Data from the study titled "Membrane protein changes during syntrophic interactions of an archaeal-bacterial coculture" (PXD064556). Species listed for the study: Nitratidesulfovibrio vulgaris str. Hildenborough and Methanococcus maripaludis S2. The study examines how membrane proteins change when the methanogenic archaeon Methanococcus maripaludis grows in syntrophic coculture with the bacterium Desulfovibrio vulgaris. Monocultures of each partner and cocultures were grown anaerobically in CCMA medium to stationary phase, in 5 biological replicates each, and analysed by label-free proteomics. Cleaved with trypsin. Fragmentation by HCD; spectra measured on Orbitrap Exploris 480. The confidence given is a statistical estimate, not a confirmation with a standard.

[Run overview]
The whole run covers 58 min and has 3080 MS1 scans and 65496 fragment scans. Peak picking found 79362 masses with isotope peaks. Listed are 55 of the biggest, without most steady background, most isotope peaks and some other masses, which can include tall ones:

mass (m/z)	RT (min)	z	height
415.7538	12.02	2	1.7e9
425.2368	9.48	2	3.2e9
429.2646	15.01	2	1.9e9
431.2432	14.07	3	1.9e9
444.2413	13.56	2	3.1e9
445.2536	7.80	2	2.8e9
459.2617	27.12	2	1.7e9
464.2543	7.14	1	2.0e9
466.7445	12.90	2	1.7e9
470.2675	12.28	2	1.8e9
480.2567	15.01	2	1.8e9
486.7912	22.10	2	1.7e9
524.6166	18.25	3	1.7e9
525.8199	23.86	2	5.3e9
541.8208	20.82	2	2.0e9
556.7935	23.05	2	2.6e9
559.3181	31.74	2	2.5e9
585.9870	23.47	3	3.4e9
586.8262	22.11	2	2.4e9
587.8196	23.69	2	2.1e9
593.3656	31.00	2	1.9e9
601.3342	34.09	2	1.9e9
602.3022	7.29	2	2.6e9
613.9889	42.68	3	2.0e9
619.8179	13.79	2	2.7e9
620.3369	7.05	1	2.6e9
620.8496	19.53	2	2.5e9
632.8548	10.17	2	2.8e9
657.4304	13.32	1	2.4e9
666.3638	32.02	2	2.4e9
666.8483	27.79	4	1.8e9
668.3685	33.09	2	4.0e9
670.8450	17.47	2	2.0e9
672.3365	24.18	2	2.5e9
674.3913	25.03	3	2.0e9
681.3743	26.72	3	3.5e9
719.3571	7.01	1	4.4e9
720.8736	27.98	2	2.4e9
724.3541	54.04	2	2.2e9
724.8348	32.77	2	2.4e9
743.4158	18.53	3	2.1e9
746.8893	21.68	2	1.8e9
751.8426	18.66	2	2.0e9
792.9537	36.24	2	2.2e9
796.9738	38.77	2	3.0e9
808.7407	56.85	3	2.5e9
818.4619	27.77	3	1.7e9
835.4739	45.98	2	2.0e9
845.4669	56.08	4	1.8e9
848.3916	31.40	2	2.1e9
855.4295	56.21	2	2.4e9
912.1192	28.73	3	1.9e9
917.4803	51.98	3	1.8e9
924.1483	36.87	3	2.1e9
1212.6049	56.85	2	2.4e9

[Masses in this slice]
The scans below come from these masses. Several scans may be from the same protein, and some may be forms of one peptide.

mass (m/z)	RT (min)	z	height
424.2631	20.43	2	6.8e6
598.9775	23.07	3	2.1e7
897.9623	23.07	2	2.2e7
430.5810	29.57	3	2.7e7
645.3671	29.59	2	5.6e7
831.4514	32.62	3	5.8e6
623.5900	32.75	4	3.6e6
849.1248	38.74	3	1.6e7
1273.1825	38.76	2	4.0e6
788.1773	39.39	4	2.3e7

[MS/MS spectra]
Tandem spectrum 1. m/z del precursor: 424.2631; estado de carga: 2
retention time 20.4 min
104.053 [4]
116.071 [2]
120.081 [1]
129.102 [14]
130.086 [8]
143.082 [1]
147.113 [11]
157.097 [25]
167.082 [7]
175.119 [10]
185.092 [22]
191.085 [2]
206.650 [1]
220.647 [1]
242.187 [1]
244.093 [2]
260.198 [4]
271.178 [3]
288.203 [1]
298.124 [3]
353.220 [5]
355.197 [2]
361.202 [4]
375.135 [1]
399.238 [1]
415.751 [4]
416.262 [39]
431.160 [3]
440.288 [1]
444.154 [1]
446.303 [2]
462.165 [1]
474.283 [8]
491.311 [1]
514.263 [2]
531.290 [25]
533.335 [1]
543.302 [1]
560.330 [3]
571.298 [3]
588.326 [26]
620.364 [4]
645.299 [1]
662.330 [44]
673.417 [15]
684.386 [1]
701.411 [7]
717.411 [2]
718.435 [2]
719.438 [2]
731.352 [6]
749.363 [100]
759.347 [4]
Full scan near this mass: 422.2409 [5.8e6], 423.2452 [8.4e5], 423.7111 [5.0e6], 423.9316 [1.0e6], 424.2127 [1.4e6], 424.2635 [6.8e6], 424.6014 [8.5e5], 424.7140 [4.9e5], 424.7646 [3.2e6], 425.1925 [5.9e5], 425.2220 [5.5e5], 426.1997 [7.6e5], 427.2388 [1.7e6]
Call: RGFLNLK - tentative
Source protein: Phenylalanine--tRNA ligase alpha subunit (pheS, Q6LX56), if the peptide is right
Fragment annotation: 147.113 (y1 +K), 260.198 (y2 +L), 361.202 (b3 +RGF), 474.283 (b4 +L), 588.326 (b5 +N), 701.411 (b6 +L), 129.102 (y1-H2O), 130.086 (y1-NH3), 242.187 (y2-H2O), 571.298 (b5-NH3), 684.386 (b6-NH3), 560.330 (a5), 673.417 (a6), 415.751 (parent-NH3^2+), 120.081 (imm. F)

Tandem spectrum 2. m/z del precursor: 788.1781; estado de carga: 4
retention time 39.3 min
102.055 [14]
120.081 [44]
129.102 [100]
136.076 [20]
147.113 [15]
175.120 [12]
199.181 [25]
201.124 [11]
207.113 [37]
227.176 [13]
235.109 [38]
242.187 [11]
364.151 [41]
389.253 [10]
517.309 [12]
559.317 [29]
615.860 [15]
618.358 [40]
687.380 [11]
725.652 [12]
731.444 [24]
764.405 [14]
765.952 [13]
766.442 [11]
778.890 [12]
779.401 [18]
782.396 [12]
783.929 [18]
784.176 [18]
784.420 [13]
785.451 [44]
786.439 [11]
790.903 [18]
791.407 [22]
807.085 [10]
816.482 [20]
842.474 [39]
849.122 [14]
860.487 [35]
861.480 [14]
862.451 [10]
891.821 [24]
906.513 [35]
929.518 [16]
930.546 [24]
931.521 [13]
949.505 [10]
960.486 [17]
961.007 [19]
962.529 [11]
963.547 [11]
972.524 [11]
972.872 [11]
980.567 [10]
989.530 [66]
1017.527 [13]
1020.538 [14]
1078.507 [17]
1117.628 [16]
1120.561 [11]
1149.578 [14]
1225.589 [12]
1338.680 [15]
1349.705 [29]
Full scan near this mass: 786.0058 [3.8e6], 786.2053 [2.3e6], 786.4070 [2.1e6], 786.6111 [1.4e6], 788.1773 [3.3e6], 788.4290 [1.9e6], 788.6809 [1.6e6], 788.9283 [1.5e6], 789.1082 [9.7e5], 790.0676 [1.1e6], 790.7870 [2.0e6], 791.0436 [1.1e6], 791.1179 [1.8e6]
Call: SFEIKDAGTEFIKNPIEIKEEITQLTR - firm
Source protein: Phenylalanine--tRNA ligase alpha subunit (pheS, Q6LX56)
Fragment annotation: 175.120 (y1 +R), 389.253 (y3 +LT), 517.309 (y4 +Q), 618.358 (y5 +T), 731.444 (y6 +I), 860.487 (y7 +E), 989.530 (y8 +E), 1117.628 (y9 +K), 559.317 (y9^2+), 615.860 (y10^2+ +I), 785.451 (y13^2+ +PIE), 842.474 (y14^2+ +N), 906.513 (y15^2+ +K), 849.122 (y22^3+), 891.821 (y23^3+ +K), 929.518 (y24^3+ +I), 972.524 (y25^3+ +E), 235.109 (b2 +SF), 364.151 (b3 +E), 791.407 (b7), 1078.507 (b10 +GTE), 1225.589 (b11 +F), 1338.680 (b12 +I), 790.903 (b14^2+ +KN), 960.486 (b17^2+ +PIE), 807.085 (b21^3+), 782.396 (b14-NH3^2+), 207.113 (a2), 783.929 (parent-NH3^4+), 242.187 (IK internal), 102.055 (imm. E), 120.081 (imm. F), 784.176 (parent-NH3^4+ M+1), 784.420 (parent-NH3^4+ M+2)

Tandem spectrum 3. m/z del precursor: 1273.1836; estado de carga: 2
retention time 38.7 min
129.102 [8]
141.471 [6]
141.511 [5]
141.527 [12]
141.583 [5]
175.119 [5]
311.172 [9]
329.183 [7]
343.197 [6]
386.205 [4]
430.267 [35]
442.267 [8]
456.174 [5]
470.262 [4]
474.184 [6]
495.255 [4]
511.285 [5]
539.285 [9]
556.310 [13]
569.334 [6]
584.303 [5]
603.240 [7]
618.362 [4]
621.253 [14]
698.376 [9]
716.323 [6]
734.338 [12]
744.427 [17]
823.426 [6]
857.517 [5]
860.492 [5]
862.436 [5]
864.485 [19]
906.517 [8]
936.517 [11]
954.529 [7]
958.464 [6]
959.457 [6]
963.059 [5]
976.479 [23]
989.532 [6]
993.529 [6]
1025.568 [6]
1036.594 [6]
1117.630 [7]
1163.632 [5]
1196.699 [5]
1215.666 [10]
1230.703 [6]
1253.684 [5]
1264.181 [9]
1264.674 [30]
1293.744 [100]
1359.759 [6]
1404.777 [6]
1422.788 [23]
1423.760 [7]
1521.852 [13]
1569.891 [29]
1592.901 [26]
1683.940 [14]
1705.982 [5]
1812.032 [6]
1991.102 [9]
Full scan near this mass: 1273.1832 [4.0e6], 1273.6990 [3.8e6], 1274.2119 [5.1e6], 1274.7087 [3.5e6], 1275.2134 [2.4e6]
Against scan 2, this peptide measures about 604.33 Da lighter. The peaks in common include scan 2's y1, y5, y7, y8, y9 and y15^2+. Shifted by that mass: that scan's b10 to 474.184 (b5 here), b11 to 621.253 (b6 here), b12 to 734.338 (b7 here).
Call: DAGTEFIKNPIEIKEEITQLTR - firm
Source protein: Phenylalanine--tRNA ligase alpha subunit (pheS, Q6LX56)
Fragment annotation: 175.119 (y1 +R), 618.362 (y5), 860.492 (y7 +EI), 989.532 (y8 +E), 1117.630 (y9 +K), 1230.703 (y10 +I), 1359.759 (y11 +E), 1569.891 (y13 +PI), 1683.940 (y14 +N), 1812.032 (y15 +K), 906.517 (y15^2+), 963.059 (y16^2+ +I), 1036.594 (y17^2+ +F), 1215.666 (y21^2+), 474.184 (b5), 621.253 (b6 +F), 734.338 (b7 +I), 862.436 (b8 +K), 976.479 (b9 +N), 456.174 (b5-H2O), 603.240 (b6-H2O), 716.323 (b7-H2O), 958.464 (b9-H2O), 959.457 (b9-NH3), 1264.181 (parent-H2O^2+), 1264.674 (parent-NH3^2+), 343.197 (ITQ internal)
Likely co-fragmented peptide: AVSALNPTSIAVEPPELIGSGIPVSK [z=2] - 329.183 (b4), 430.267 (y4), 442.267 (b5), 556.310 (b6), 744.427 (y8), 857.517 (y9), 954.529 (b10), 1025.568 (b11), 1196.699 (y12), 1253.684 (b13), 1293.744 (y13), 1422.788 (y14), 1521.852 (y15), 1592.901 (y16), 1705.982 (y17), 1991.102 (y20)

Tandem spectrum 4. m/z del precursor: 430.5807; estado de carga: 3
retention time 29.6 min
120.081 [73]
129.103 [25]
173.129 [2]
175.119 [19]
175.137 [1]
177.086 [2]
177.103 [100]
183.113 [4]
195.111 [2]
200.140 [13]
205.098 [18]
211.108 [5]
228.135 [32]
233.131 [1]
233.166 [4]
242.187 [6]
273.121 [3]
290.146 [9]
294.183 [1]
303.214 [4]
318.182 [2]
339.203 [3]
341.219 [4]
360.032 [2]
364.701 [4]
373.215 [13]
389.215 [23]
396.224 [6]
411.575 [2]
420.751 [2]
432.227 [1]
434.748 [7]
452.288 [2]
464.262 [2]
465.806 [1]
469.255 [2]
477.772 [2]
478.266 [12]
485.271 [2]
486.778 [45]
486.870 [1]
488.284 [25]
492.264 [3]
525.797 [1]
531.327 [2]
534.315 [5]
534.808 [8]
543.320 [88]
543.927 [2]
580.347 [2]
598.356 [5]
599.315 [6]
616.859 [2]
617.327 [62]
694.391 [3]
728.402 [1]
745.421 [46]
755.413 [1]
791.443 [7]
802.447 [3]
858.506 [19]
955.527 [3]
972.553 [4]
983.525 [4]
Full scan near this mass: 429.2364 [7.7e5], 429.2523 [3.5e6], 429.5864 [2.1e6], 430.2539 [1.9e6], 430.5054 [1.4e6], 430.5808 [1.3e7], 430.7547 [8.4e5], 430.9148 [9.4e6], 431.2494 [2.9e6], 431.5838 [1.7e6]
Call: GFLNLKEVVDR - firm
Source protein: Phenylalanine--tRNA ligase alpha subunit (pheS, Q6LX56)
Fragment annotation: 175.119 (y1 +R), 290.146 (y2 +D), 389.215 (y3 +V), 195.111 (y3^2+), 488.284 (y4 +V), 617.327 (y5 +E), 745.421 (y6 +K), 373.215 (y6^2+), 858.506 (y7 +L), 972.553 (y8 +N), 486.778 (y8^2+), 543.320 (y9^2+ +L), 616.859 (y10^2+ +F), 411.575 (y10^3+), 205.098 (b2 +GF), 318.182 (b3 +L), 432.227 (b4 +N), 802.447 (b7 +LKE), 273.121 (y2-NH3), 599.315 (y5-H2O), 728.402 (y6-NH3), 364.701 (y6-NH3^2+), 420.751 (y7-H2O^2+), 955.527 (y8-NH3), 477.772 (y8-H2O^2+), 478.266 (y8-NH3^2+), 534.315 (y9-H2O^2+), 534.808 (y9-NH3^2+), 177.103 (a2), 200.140 (LN-CO internal), 228.135 (LN internal), 242.187 (LK internal), 341.219 (LNL internal), 485.271 (NLKE internal), 120.081 (imm. F)

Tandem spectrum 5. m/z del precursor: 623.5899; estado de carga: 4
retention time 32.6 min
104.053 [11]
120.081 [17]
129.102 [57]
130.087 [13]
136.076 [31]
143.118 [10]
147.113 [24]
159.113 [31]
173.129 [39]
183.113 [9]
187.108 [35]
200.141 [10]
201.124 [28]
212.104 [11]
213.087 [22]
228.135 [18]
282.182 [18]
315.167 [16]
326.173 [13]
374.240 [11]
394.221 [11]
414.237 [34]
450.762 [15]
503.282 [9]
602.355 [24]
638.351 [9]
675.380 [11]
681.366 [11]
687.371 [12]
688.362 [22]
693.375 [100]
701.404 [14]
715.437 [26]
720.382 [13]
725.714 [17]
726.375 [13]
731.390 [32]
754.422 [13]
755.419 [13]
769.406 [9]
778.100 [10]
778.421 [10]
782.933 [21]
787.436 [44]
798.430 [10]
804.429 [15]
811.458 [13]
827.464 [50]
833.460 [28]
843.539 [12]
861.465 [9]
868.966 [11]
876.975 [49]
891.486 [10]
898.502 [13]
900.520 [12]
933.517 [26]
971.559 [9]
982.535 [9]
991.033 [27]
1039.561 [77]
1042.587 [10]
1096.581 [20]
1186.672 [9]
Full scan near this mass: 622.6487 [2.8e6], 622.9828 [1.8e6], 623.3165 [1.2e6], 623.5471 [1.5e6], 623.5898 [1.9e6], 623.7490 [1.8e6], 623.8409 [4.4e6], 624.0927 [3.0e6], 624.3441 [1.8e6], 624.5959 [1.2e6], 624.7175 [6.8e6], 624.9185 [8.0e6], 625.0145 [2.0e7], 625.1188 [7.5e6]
Call: VSINPDLSTYSKDEVKIVENLK - tentative or VSINPDLSTYSKDEVKLVENLK - tentative
Mass alone cannot separate the I and L versions.
Source protein: Phenylalanine--tRNA ligase alpha subunit (pheS, Q6LX56)
Fragment annotation, assuming the first: 147.113 (y1 +K), 374.240 (y3 +NL), 503.282 (y4 +E), 602.355 (y5 +V), 715.437 (y6 +I), 843.539 (y7 +K), 1186.672 (y10 +DEV), 701.404 (y12^2+ +SK), 782.933 (y13^2+ +Y), 833.460 (y14^2+ +T), 876.975 (y15^2+ +S), 933.517 (y16^2+ +L), 991.033 (y17^2+ +D), 1039.561 (y18^2+ +P), 693.375 (y18^3+), 1096.581 (y19^2+ +N), 731.390 (y19^3+), 187.108 (b2 +VS), 414.237 (b4 +IN), 129.102 (y1-H2O), 130.087 (y1-NH3), 282.182 (b3-H2O), 159.113 (a2), 173.129 (SI-CO internal), 183.113 (SI-H2O internal), 200.141 (IN-CO internal), 201.124 (SI internal), 212.104 (NP internal), 213.087 (PD internal), 228.135 (IN internal), 315.167 (SIN internal), 326.173 (PDL internal), 136.076 (imm. Y)
Likely co-fragmented peptide: RMMIVGVLAAPEGINAVK [z=3] - 688.362 (b6), 787.436 (b7), 827.464 (y8), 898.502 (y9), 900.520 (b8), 971.559 (b9), 1042.587 (b10)

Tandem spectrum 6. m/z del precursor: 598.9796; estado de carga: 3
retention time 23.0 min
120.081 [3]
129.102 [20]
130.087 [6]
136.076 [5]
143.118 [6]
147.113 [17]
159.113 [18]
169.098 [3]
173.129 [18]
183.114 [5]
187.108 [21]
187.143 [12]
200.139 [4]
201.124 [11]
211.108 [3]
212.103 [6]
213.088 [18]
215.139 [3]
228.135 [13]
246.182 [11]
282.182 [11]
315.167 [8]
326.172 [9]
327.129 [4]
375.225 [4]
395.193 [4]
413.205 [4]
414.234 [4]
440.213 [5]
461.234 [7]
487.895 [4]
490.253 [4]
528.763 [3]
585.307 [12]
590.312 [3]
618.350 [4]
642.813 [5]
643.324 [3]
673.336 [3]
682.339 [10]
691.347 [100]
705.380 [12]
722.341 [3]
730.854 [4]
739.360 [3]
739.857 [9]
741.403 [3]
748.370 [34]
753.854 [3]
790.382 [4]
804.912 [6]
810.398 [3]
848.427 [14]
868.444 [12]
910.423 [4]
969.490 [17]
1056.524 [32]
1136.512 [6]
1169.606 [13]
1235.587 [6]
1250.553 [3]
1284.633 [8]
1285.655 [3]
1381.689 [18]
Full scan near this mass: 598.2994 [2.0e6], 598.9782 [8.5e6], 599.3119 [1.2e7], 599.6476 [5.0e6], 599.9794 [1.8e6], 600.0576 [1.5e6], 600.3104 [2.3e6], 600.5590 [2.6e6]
Call: VSINPDLSTYSKDEVK - firm
Source protein: Phenylalanine--tRNA ligase alpha subunit (pheS, Q6LX56)
Fragment annotation: 147.113 (y1 +K), 246.182 (y2 +V), 375.225 (y3 +E), 490.253 (y4 +D), 618.350 (y5 +K), 705.380 (y6 +S), 868.444 (y7 +Y), 969.490 (y8 +T), 1056.524 (y9 +S), 528.763 (y9^2+), 1169.606 (y10 +L), 585.307 (y10^2+), 1284.633 (y11 +D), 1381.689 (y12 +P), 691.347 (y12^2+), 748.370 (y13^2+ +N), 804.912 (y14^2+ +I), 848.427 (y15^2+ +S), 187.108 (b2 +VS), 414.234 (b4 +IN), 129.102 (y1-H2O), 130.087 (y1-NH3), 682.339 (y12-H2O^2+), 739.360 (y13-H2O^2+), 739.857 (y13-NH3^2+), 169.098 (b2-H2O), 282.182 (b3-H2O), 159.113 (a2), 173.129 (SI-CO internal), 183.114 (SI-H2O internal), 200.139 (IN-CO internal), 201.124 (SI internal), 212.103 (NP internal), 213.088 (PD internal), 228.135 (IN internal), 315.167 (SIN internal), 326.172 (PDL internal), 327.129 (NPD internal), 413.205 (PDLS internal), 440.213 (INPD internal), 136.076 (imm. Y)

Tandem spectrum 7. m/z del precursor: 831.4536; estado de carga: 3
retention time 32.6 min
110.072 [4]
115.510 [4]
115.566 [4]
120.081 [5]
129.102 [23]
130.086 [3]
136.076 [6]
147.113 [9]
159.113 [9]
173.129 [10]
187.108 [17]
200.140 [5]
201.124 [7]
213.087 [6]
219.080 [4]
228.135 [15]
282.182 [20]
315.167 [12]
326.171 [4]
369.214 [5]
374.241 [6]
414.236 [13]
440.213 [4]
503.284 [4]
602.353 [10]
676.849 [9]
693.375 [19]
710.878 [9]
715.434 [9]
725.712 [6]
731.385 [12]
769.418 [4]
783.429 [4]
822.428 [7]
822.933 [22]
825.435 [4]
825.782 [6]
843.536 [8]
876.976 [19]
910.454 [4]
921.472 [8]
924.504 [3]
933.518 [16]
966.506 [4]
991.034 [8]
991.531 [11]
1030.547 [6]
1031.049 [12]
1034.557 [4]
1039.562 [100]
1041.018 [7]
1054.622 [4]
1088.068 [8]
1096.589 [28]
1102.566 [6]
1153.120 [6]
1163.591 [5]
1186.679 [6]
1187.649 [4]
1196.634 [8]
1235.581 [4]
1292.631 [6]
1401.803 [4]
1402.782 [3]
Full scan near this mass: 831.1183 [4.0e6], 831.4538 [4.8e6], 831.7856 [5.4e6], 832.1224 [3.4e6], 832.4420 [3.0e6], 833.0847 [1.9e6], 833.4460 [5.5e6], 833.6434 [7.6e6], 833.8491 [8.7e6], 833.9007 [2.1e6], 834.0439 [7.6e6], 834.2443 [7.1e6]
Call: VSINPDLSTYSKDEVKIVENLK at M+1 - tentative or VSINPDLSTYSKDEVKLVENLK at M+1 - tentative
Mass alone cannot separate the I and L versions.
Source protein: Phenylalanine--tRNA ligase alpha subunit (pheS, Q6LX56)
Fragment annotation, assuming the first: 147.113 (y1 +K), 374.241 (y3 +NL), 503.284 (y4 +E), 602.353 (y5 +V), 715.434 (y6 +I), 843.536 (y7 +K), 1186.679 (y10 +DEV), 1401.803 (y12 +SK), 876.976 (y15^2+ +STY), 933.518 (y16^2+ +L), 991.034 (y17^2+ +D), 1039.562 (y18^2+ +P), 1096.589 (y19^2+ +N), 731.385 (y19^3+), 1153.120 (y20^2+ +I), 1196.634 (y21^2+ +S), 187.108 (b2 +VS), 414.236 (b4 +IN), 129.102 (y1-H2O), 130.086 (y1-NH3), 1054.622 (y9-NH3), 924.504 (y16-H2O^2+), 1030.547 (y18-H2O^2+), 1031.049 (y18-NH3^2+), 1088.068 (y19-NH3^2+), 282.182 (b3-H2O), 910.454 (b9-NH3), 159.113 (a2), 825.435 (parent-NH3^3+), 173.129 (SI-CO internal), 200.140 (IN-CO internal), 201.124 (SI internal), 213.087 (PD internal), 228.135 (IN internal), 315.167 (SIN internal), 326.171 (PDL internal), 440.213 (INPD internal), 136.076 (imm. Y), 991.531 (y17^2+ M+1)

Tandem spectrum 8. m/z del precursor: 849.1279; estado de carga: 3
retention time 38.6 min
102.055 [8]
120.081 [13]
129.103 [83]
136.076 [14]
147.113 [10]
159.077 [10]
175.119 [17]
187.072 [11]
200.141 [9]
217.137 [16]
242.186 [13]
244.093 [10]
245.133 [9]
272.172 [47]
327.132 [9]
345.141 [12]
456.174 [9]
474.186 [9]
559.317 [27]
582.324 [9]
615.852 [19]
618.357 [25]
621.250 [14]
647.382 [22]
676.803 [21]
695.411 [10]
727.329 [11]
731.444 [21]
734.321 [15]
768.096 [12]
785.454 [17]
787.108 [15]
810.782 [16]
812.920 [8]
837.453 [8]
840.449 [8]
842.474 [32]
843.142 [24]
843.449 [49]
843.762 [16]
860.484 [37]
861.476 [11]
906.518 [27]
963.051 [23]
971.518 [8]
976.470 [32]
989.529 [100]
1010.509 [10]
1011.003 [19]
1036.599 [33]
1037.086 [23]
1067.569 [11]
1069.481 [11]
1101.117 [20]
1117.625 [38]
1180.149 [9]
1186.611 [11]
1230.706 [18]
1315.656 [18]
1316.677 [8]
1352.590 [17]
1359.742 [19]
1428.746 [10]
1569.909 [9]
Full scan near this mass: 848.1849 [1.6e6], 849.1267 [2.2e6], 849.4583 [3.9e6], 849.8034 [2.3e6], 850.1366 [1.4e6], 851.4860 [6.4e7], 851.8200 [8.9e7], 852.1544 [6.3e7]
The same neutral mass as scan 3, in a different charge state and at about the same time. Shared peaks include that scan's y8, y9, y10, y11, y13, y15^2+, y16^2+ and y17^2+.
Call: DAGTEFIKNPIEIKEEITQLTR - firm
Source protein: Phenylalanine--tRNA ligase alpha subunit (pheS, Q6LX56)
Fragment annotation: 175.119 (y1 +R), 618.357 (y5), 731.444 (y6 +I), 860.484 (y7 +E), 989.529 (y8 +E), 1117.625 (y9 +K), 559.317 (y9^2+), 1230.706 (y10 +I), 615.852 (y10^2+), 1359.742 (y11 +E), 1569.909 (y13 +PI), 785.454 (y13^2+), 842.474 (y14^2+ +N), 906.518 (y15^2+ +K), 963.051 (y16^2+ +I), 1036.599 (y17^2+ +F), 1101.117 (y18^2+ +E), 768.096 (y19^3+ +T), 1180.149 (y20^2+ +G), 787.108 (y20^3+), 810.782 (y21^3+ +A), 187.072 (b2 +DA), 244.093 (b3 +G), 345.141 (b4 +T), 474.186 (b5 +E), 621.250 (b6 +F), 976.470 (b9 +IKN), 1186.611 (b11 +PI), 1315.656 (b12 +E), 1428.746 (b13 +I), 843.449 (b15^2+ +KE), 971.518 (y8-H2O), 327.132 (b4-H2O), 456.174 (b5-H2O), 159.077 (a2), 242.186 (IK internal), 102.055 (imm. E), 120.081 (imm. F)

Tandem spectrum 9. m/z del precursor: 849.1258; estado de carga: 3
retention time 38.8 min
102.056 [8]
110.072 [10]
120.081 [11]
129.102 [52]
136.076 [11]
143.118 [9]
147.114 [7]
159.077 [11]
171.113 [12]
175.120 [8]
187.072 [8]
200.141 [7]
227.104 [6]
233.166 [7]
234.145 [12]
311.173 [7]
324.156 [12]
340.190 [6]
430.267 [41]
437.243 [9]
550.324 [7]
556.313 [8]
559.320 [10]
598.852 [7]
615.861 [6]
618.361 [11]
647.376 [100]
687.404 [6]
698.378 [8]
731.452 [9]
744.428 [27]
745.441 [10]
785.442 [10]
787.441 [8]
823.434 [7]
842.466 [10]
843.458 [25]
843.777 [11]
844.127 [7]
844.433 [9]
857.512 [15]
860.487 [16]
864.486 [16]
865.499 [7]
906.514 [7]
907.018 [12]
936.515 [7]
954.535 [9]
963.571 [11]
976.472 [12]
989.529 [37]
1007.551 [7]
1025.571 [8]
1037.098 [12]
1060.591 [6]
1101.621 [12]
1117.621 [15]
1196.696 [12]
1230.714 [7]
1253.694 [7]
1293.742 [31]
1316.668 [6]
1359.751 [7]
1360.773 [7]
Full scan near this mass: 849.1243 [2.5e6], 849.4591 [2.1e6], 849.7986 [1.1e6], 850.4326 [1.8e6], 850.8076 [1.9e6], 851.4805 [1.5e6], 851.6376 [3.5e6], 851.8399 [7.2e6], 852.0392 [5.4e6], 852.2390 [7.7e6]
The same neutral mass as scan 3, at another charge and at about the same time. Shared peaks include that scan's y1, y5, y7, y8, y9, y10, y11 and y15^2+.
Call: DAGTEFIKNPIEIKEEITQLTR - firm
Source protein: Phenylalanine--tRNA ligase alpha subunit (pheS, Q6LX56)
Fragment annotation: 175.120 (y1 +R), 618.361 (y5), 731.452 (y6 +I), 860.487 (y7 +E), 989.529 (y8 +E), 1117.621 (y9 +K), 559.320 (y9^2+), 1230.714 (y10 +I), 615.861 (y10^2+), 1359.751 (y11 +E), 785.442 (y13^2+ +PI), 842.466 (y14^2+ +N), 906.514 (y15^2+ +K), 187.072 (b2 +DA), 976.472 (b9), 954.535 (y16-NH3^2+), 844.433 (b8-H2O), 159.077 (a2), 843.458 (parent-NH3^3+), 340.190 (PIE internal), 102.056 (imm. E), 120.081 (imm. F), 907.018 (y15^2+ M+1)
Likely co-fragmented peptide: AVSALNPTSIAVEPPELIGSGIPVSK [z=3] - 147.114 (y1), 171.113 (b2), 234.145 (y2), 430.267 (y4), 556.313 (b6), 687.404 (y7), 744.428 (y8), 857.512 (y9), 1025.571 (b11), 1196.696 (y12), 1293.742 (y13)

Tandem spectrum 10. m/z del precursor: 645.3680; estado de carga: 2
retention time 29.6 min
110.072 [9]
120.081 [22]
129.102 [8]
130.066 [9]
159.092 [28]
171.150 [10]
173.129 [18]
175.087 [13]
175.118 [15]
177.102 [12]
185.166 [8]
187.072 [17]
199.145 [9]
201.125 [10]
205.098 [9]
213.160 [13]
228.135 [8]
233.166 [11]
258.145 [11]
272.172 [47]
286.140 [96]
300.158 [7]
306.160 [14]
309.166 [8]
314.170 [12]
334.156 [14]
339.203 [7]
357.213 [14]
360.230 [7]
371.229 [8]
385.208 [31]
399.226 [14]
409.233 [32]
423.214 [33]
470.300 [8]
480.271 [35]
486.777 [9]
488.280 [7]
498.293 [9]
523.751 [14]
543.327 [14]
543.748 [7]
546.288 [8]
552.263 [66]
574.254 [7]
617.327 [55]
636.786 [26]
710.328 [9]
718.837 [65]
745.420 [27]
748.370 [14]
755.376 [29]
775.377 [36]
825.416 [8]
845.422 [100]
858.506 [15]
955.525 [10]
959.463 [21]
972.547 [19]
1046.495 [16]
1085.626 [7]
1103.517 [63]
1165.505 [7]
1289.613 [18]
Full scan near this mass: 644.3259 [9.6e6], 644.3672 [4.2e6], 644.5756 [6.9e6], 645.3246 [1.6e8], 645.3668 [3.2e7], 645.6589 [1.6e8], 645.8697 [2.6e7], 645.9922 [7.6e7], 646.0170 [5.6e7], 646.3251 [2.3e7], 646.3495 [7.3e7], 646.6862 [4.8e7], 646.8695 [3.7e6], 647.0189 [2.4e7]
The same neutral mass as scan 4, at another charge and at about the same time. Shared peaks include scan 4's y1, y4, y5, y6, y7, y8, y8^2+ and y9^2+.
Call: GFLNLKEVVDR - firm
Source protein: Phenylalanine--tRNA ligase alpha subunit (pheS, Q6LX56)
Fragment annotation: 175.118 (y1 +R), 488.280 (y4 +VVD), 617.327 (y5 +E), 309.166 (y5^2+), 745.420 (y6 +K), 858.506 (y7 +L), 972.547 (y8 +N), 486.777 (y8^2+), 1085.626 (y9 +L), 543.327 (y9^2+), 205.098 (b2 +GF), 300.158 (y5-H2O^2+), 955.525 (y8-NH3), 177.102 (a2), 120.081 (imm. F)
Likely co-fragmented peptide: ADVVLFWGSNPMHAHPR [z=3] - 187.072 (b2), 272.172 (y2), 286.140 (b3), 385.208 (b4), 409.233 (y3), 480.271 (y4), 498.293 (b5), 748.370 (y6), 845.422 (y7), 959.463 (y8), 1046.495 (y9), 1103.517 (y10)

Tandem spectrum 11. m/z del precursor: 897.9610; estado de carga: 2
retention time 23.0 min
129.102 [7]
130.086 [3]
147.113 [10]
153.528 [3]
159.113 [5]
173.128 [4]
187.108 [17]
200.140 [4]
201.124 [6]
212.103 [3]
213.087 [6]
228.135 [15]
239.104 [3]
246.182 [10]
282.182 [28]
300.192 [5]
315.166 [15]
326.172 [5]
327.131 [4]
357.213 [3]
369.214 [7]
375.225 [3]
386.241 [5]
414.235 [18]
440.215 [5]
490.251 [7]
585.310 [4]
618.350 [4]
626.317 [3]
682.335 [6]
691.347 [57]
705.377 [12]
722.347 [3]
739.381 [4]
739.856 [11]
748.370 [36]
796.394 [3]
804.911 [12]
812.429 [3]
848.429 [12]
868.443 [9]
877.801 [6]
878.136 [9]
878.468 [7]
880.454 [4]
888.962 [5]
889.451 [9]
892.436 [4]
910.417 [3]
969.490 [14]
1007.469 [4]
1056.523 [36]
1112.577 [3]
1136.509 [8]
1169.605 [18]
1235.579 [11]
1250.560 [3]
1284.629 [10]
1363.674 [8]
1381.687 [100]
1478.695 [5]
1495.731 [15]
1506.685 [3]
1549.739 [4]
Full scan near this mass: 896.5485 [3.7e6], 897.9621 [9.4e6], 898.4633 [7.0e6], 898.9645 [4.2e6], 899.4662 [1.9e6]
The same neutral mass as scan 6, in a different charge state and at about the same time. The peaks in common include scan 6's y10, y10^2+, y11, y12, y12^2+, y13^2+, y14^2+ and y15^2+.
Call: VSINPDLSTYSKDEVK - firm
Source protein: Phenylalanine--tRNA ligase alpha subunit (pheS, Q6LX56)
Fragment annotation: 147.113 (y1 +K), 246.182 (y2 +V), 375.225 (y3 +E), 490.251 (y4 +D), 618.350 (y5 +K), 705.377 (y6 +S), 868.443 (y7 +Y), 969.490 (y8 +T), 1056.523 (y9 +S), 1169.605 (y10 +L), 585.310 (y10^2+), 1284.629 (y11 +D), 1381.687 (y12 +P), 691.347 (y12^2+), 1495.731 (y13 +N), 748.370 (y13^2+), 804.911 (y14^2+ +I), 848.429 (y15^2+ +S), 187.108 (b2 +VS), 300.192 (b3 +I), 414.235 (b4 +N), 626.317 (b6 +PD), 1549.739 (b14), 129.102 (y1-H2O), 130.086 (y1-NH3), 357.213 (y3-H2O), 1363.674 (y12-H2O), 682.335 (y12-H2O^2+), 1478.695 (y13-NH3), 739.856 (y13-NH3^2+), 796.394 (y14-NH3^2+), 282.182 (b3-H2O), 159.113 (a2), 386.241 (a4), 888.962 (parent-H2O^2+), 889.451 (parent-NH3^2+), 173.128 (SI-CO internal), 200.140 (IN-CO internal), 201.124 (SI internal), 212.103 (NP internal), 213.087 (PD internal), 228.135 (IN internal), 315.166 (SIN internal), 326.172 (PDL internal), 327.131 (NPD internal), 440.215 (INPD internal)

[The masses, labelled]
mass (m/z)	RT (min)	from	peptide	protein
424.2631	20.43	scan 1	RGFLNLK (uncertain)	pheS, if the peptide is right
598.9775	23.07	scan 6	VSINPDLSTYSKDEVK	pheS
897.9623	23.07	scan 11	VSINPDLSTYSKDEVK	pheS
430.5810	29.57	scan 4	GFLNLKEVVDR	pheS
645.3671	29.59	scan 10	GFLNLKEVVDR	pheS
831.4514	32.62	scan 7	VSINPDLSTYSKDEVKIVENLK at M+1 (I or L uncertain)	pheS
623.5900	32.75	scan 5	VSINPDLSTYSKDEVKIVENLK (I or L uncertain)	pheS
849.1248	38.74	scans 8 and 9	DAGTEFIKNPIEIKEEITQLTR	pheS
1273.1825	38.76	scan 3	DAGTEFIKNPIEIKEEITQLTR	pheS
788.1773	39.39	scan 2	SFEIKDAGTEFIKNPIEIKEEITQLTR	pheS

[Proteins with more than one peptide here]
- Scans 2, 3, 4, 5, 6, 7, 8, 9, 10 and 11: 5 peptides of Phenylalanine--tRNA ligase alpha subunit (pheS, Q6LX56). These scans cover residues 142-163 and 166-203 of its 500 residues. Scan 1 may belong here too.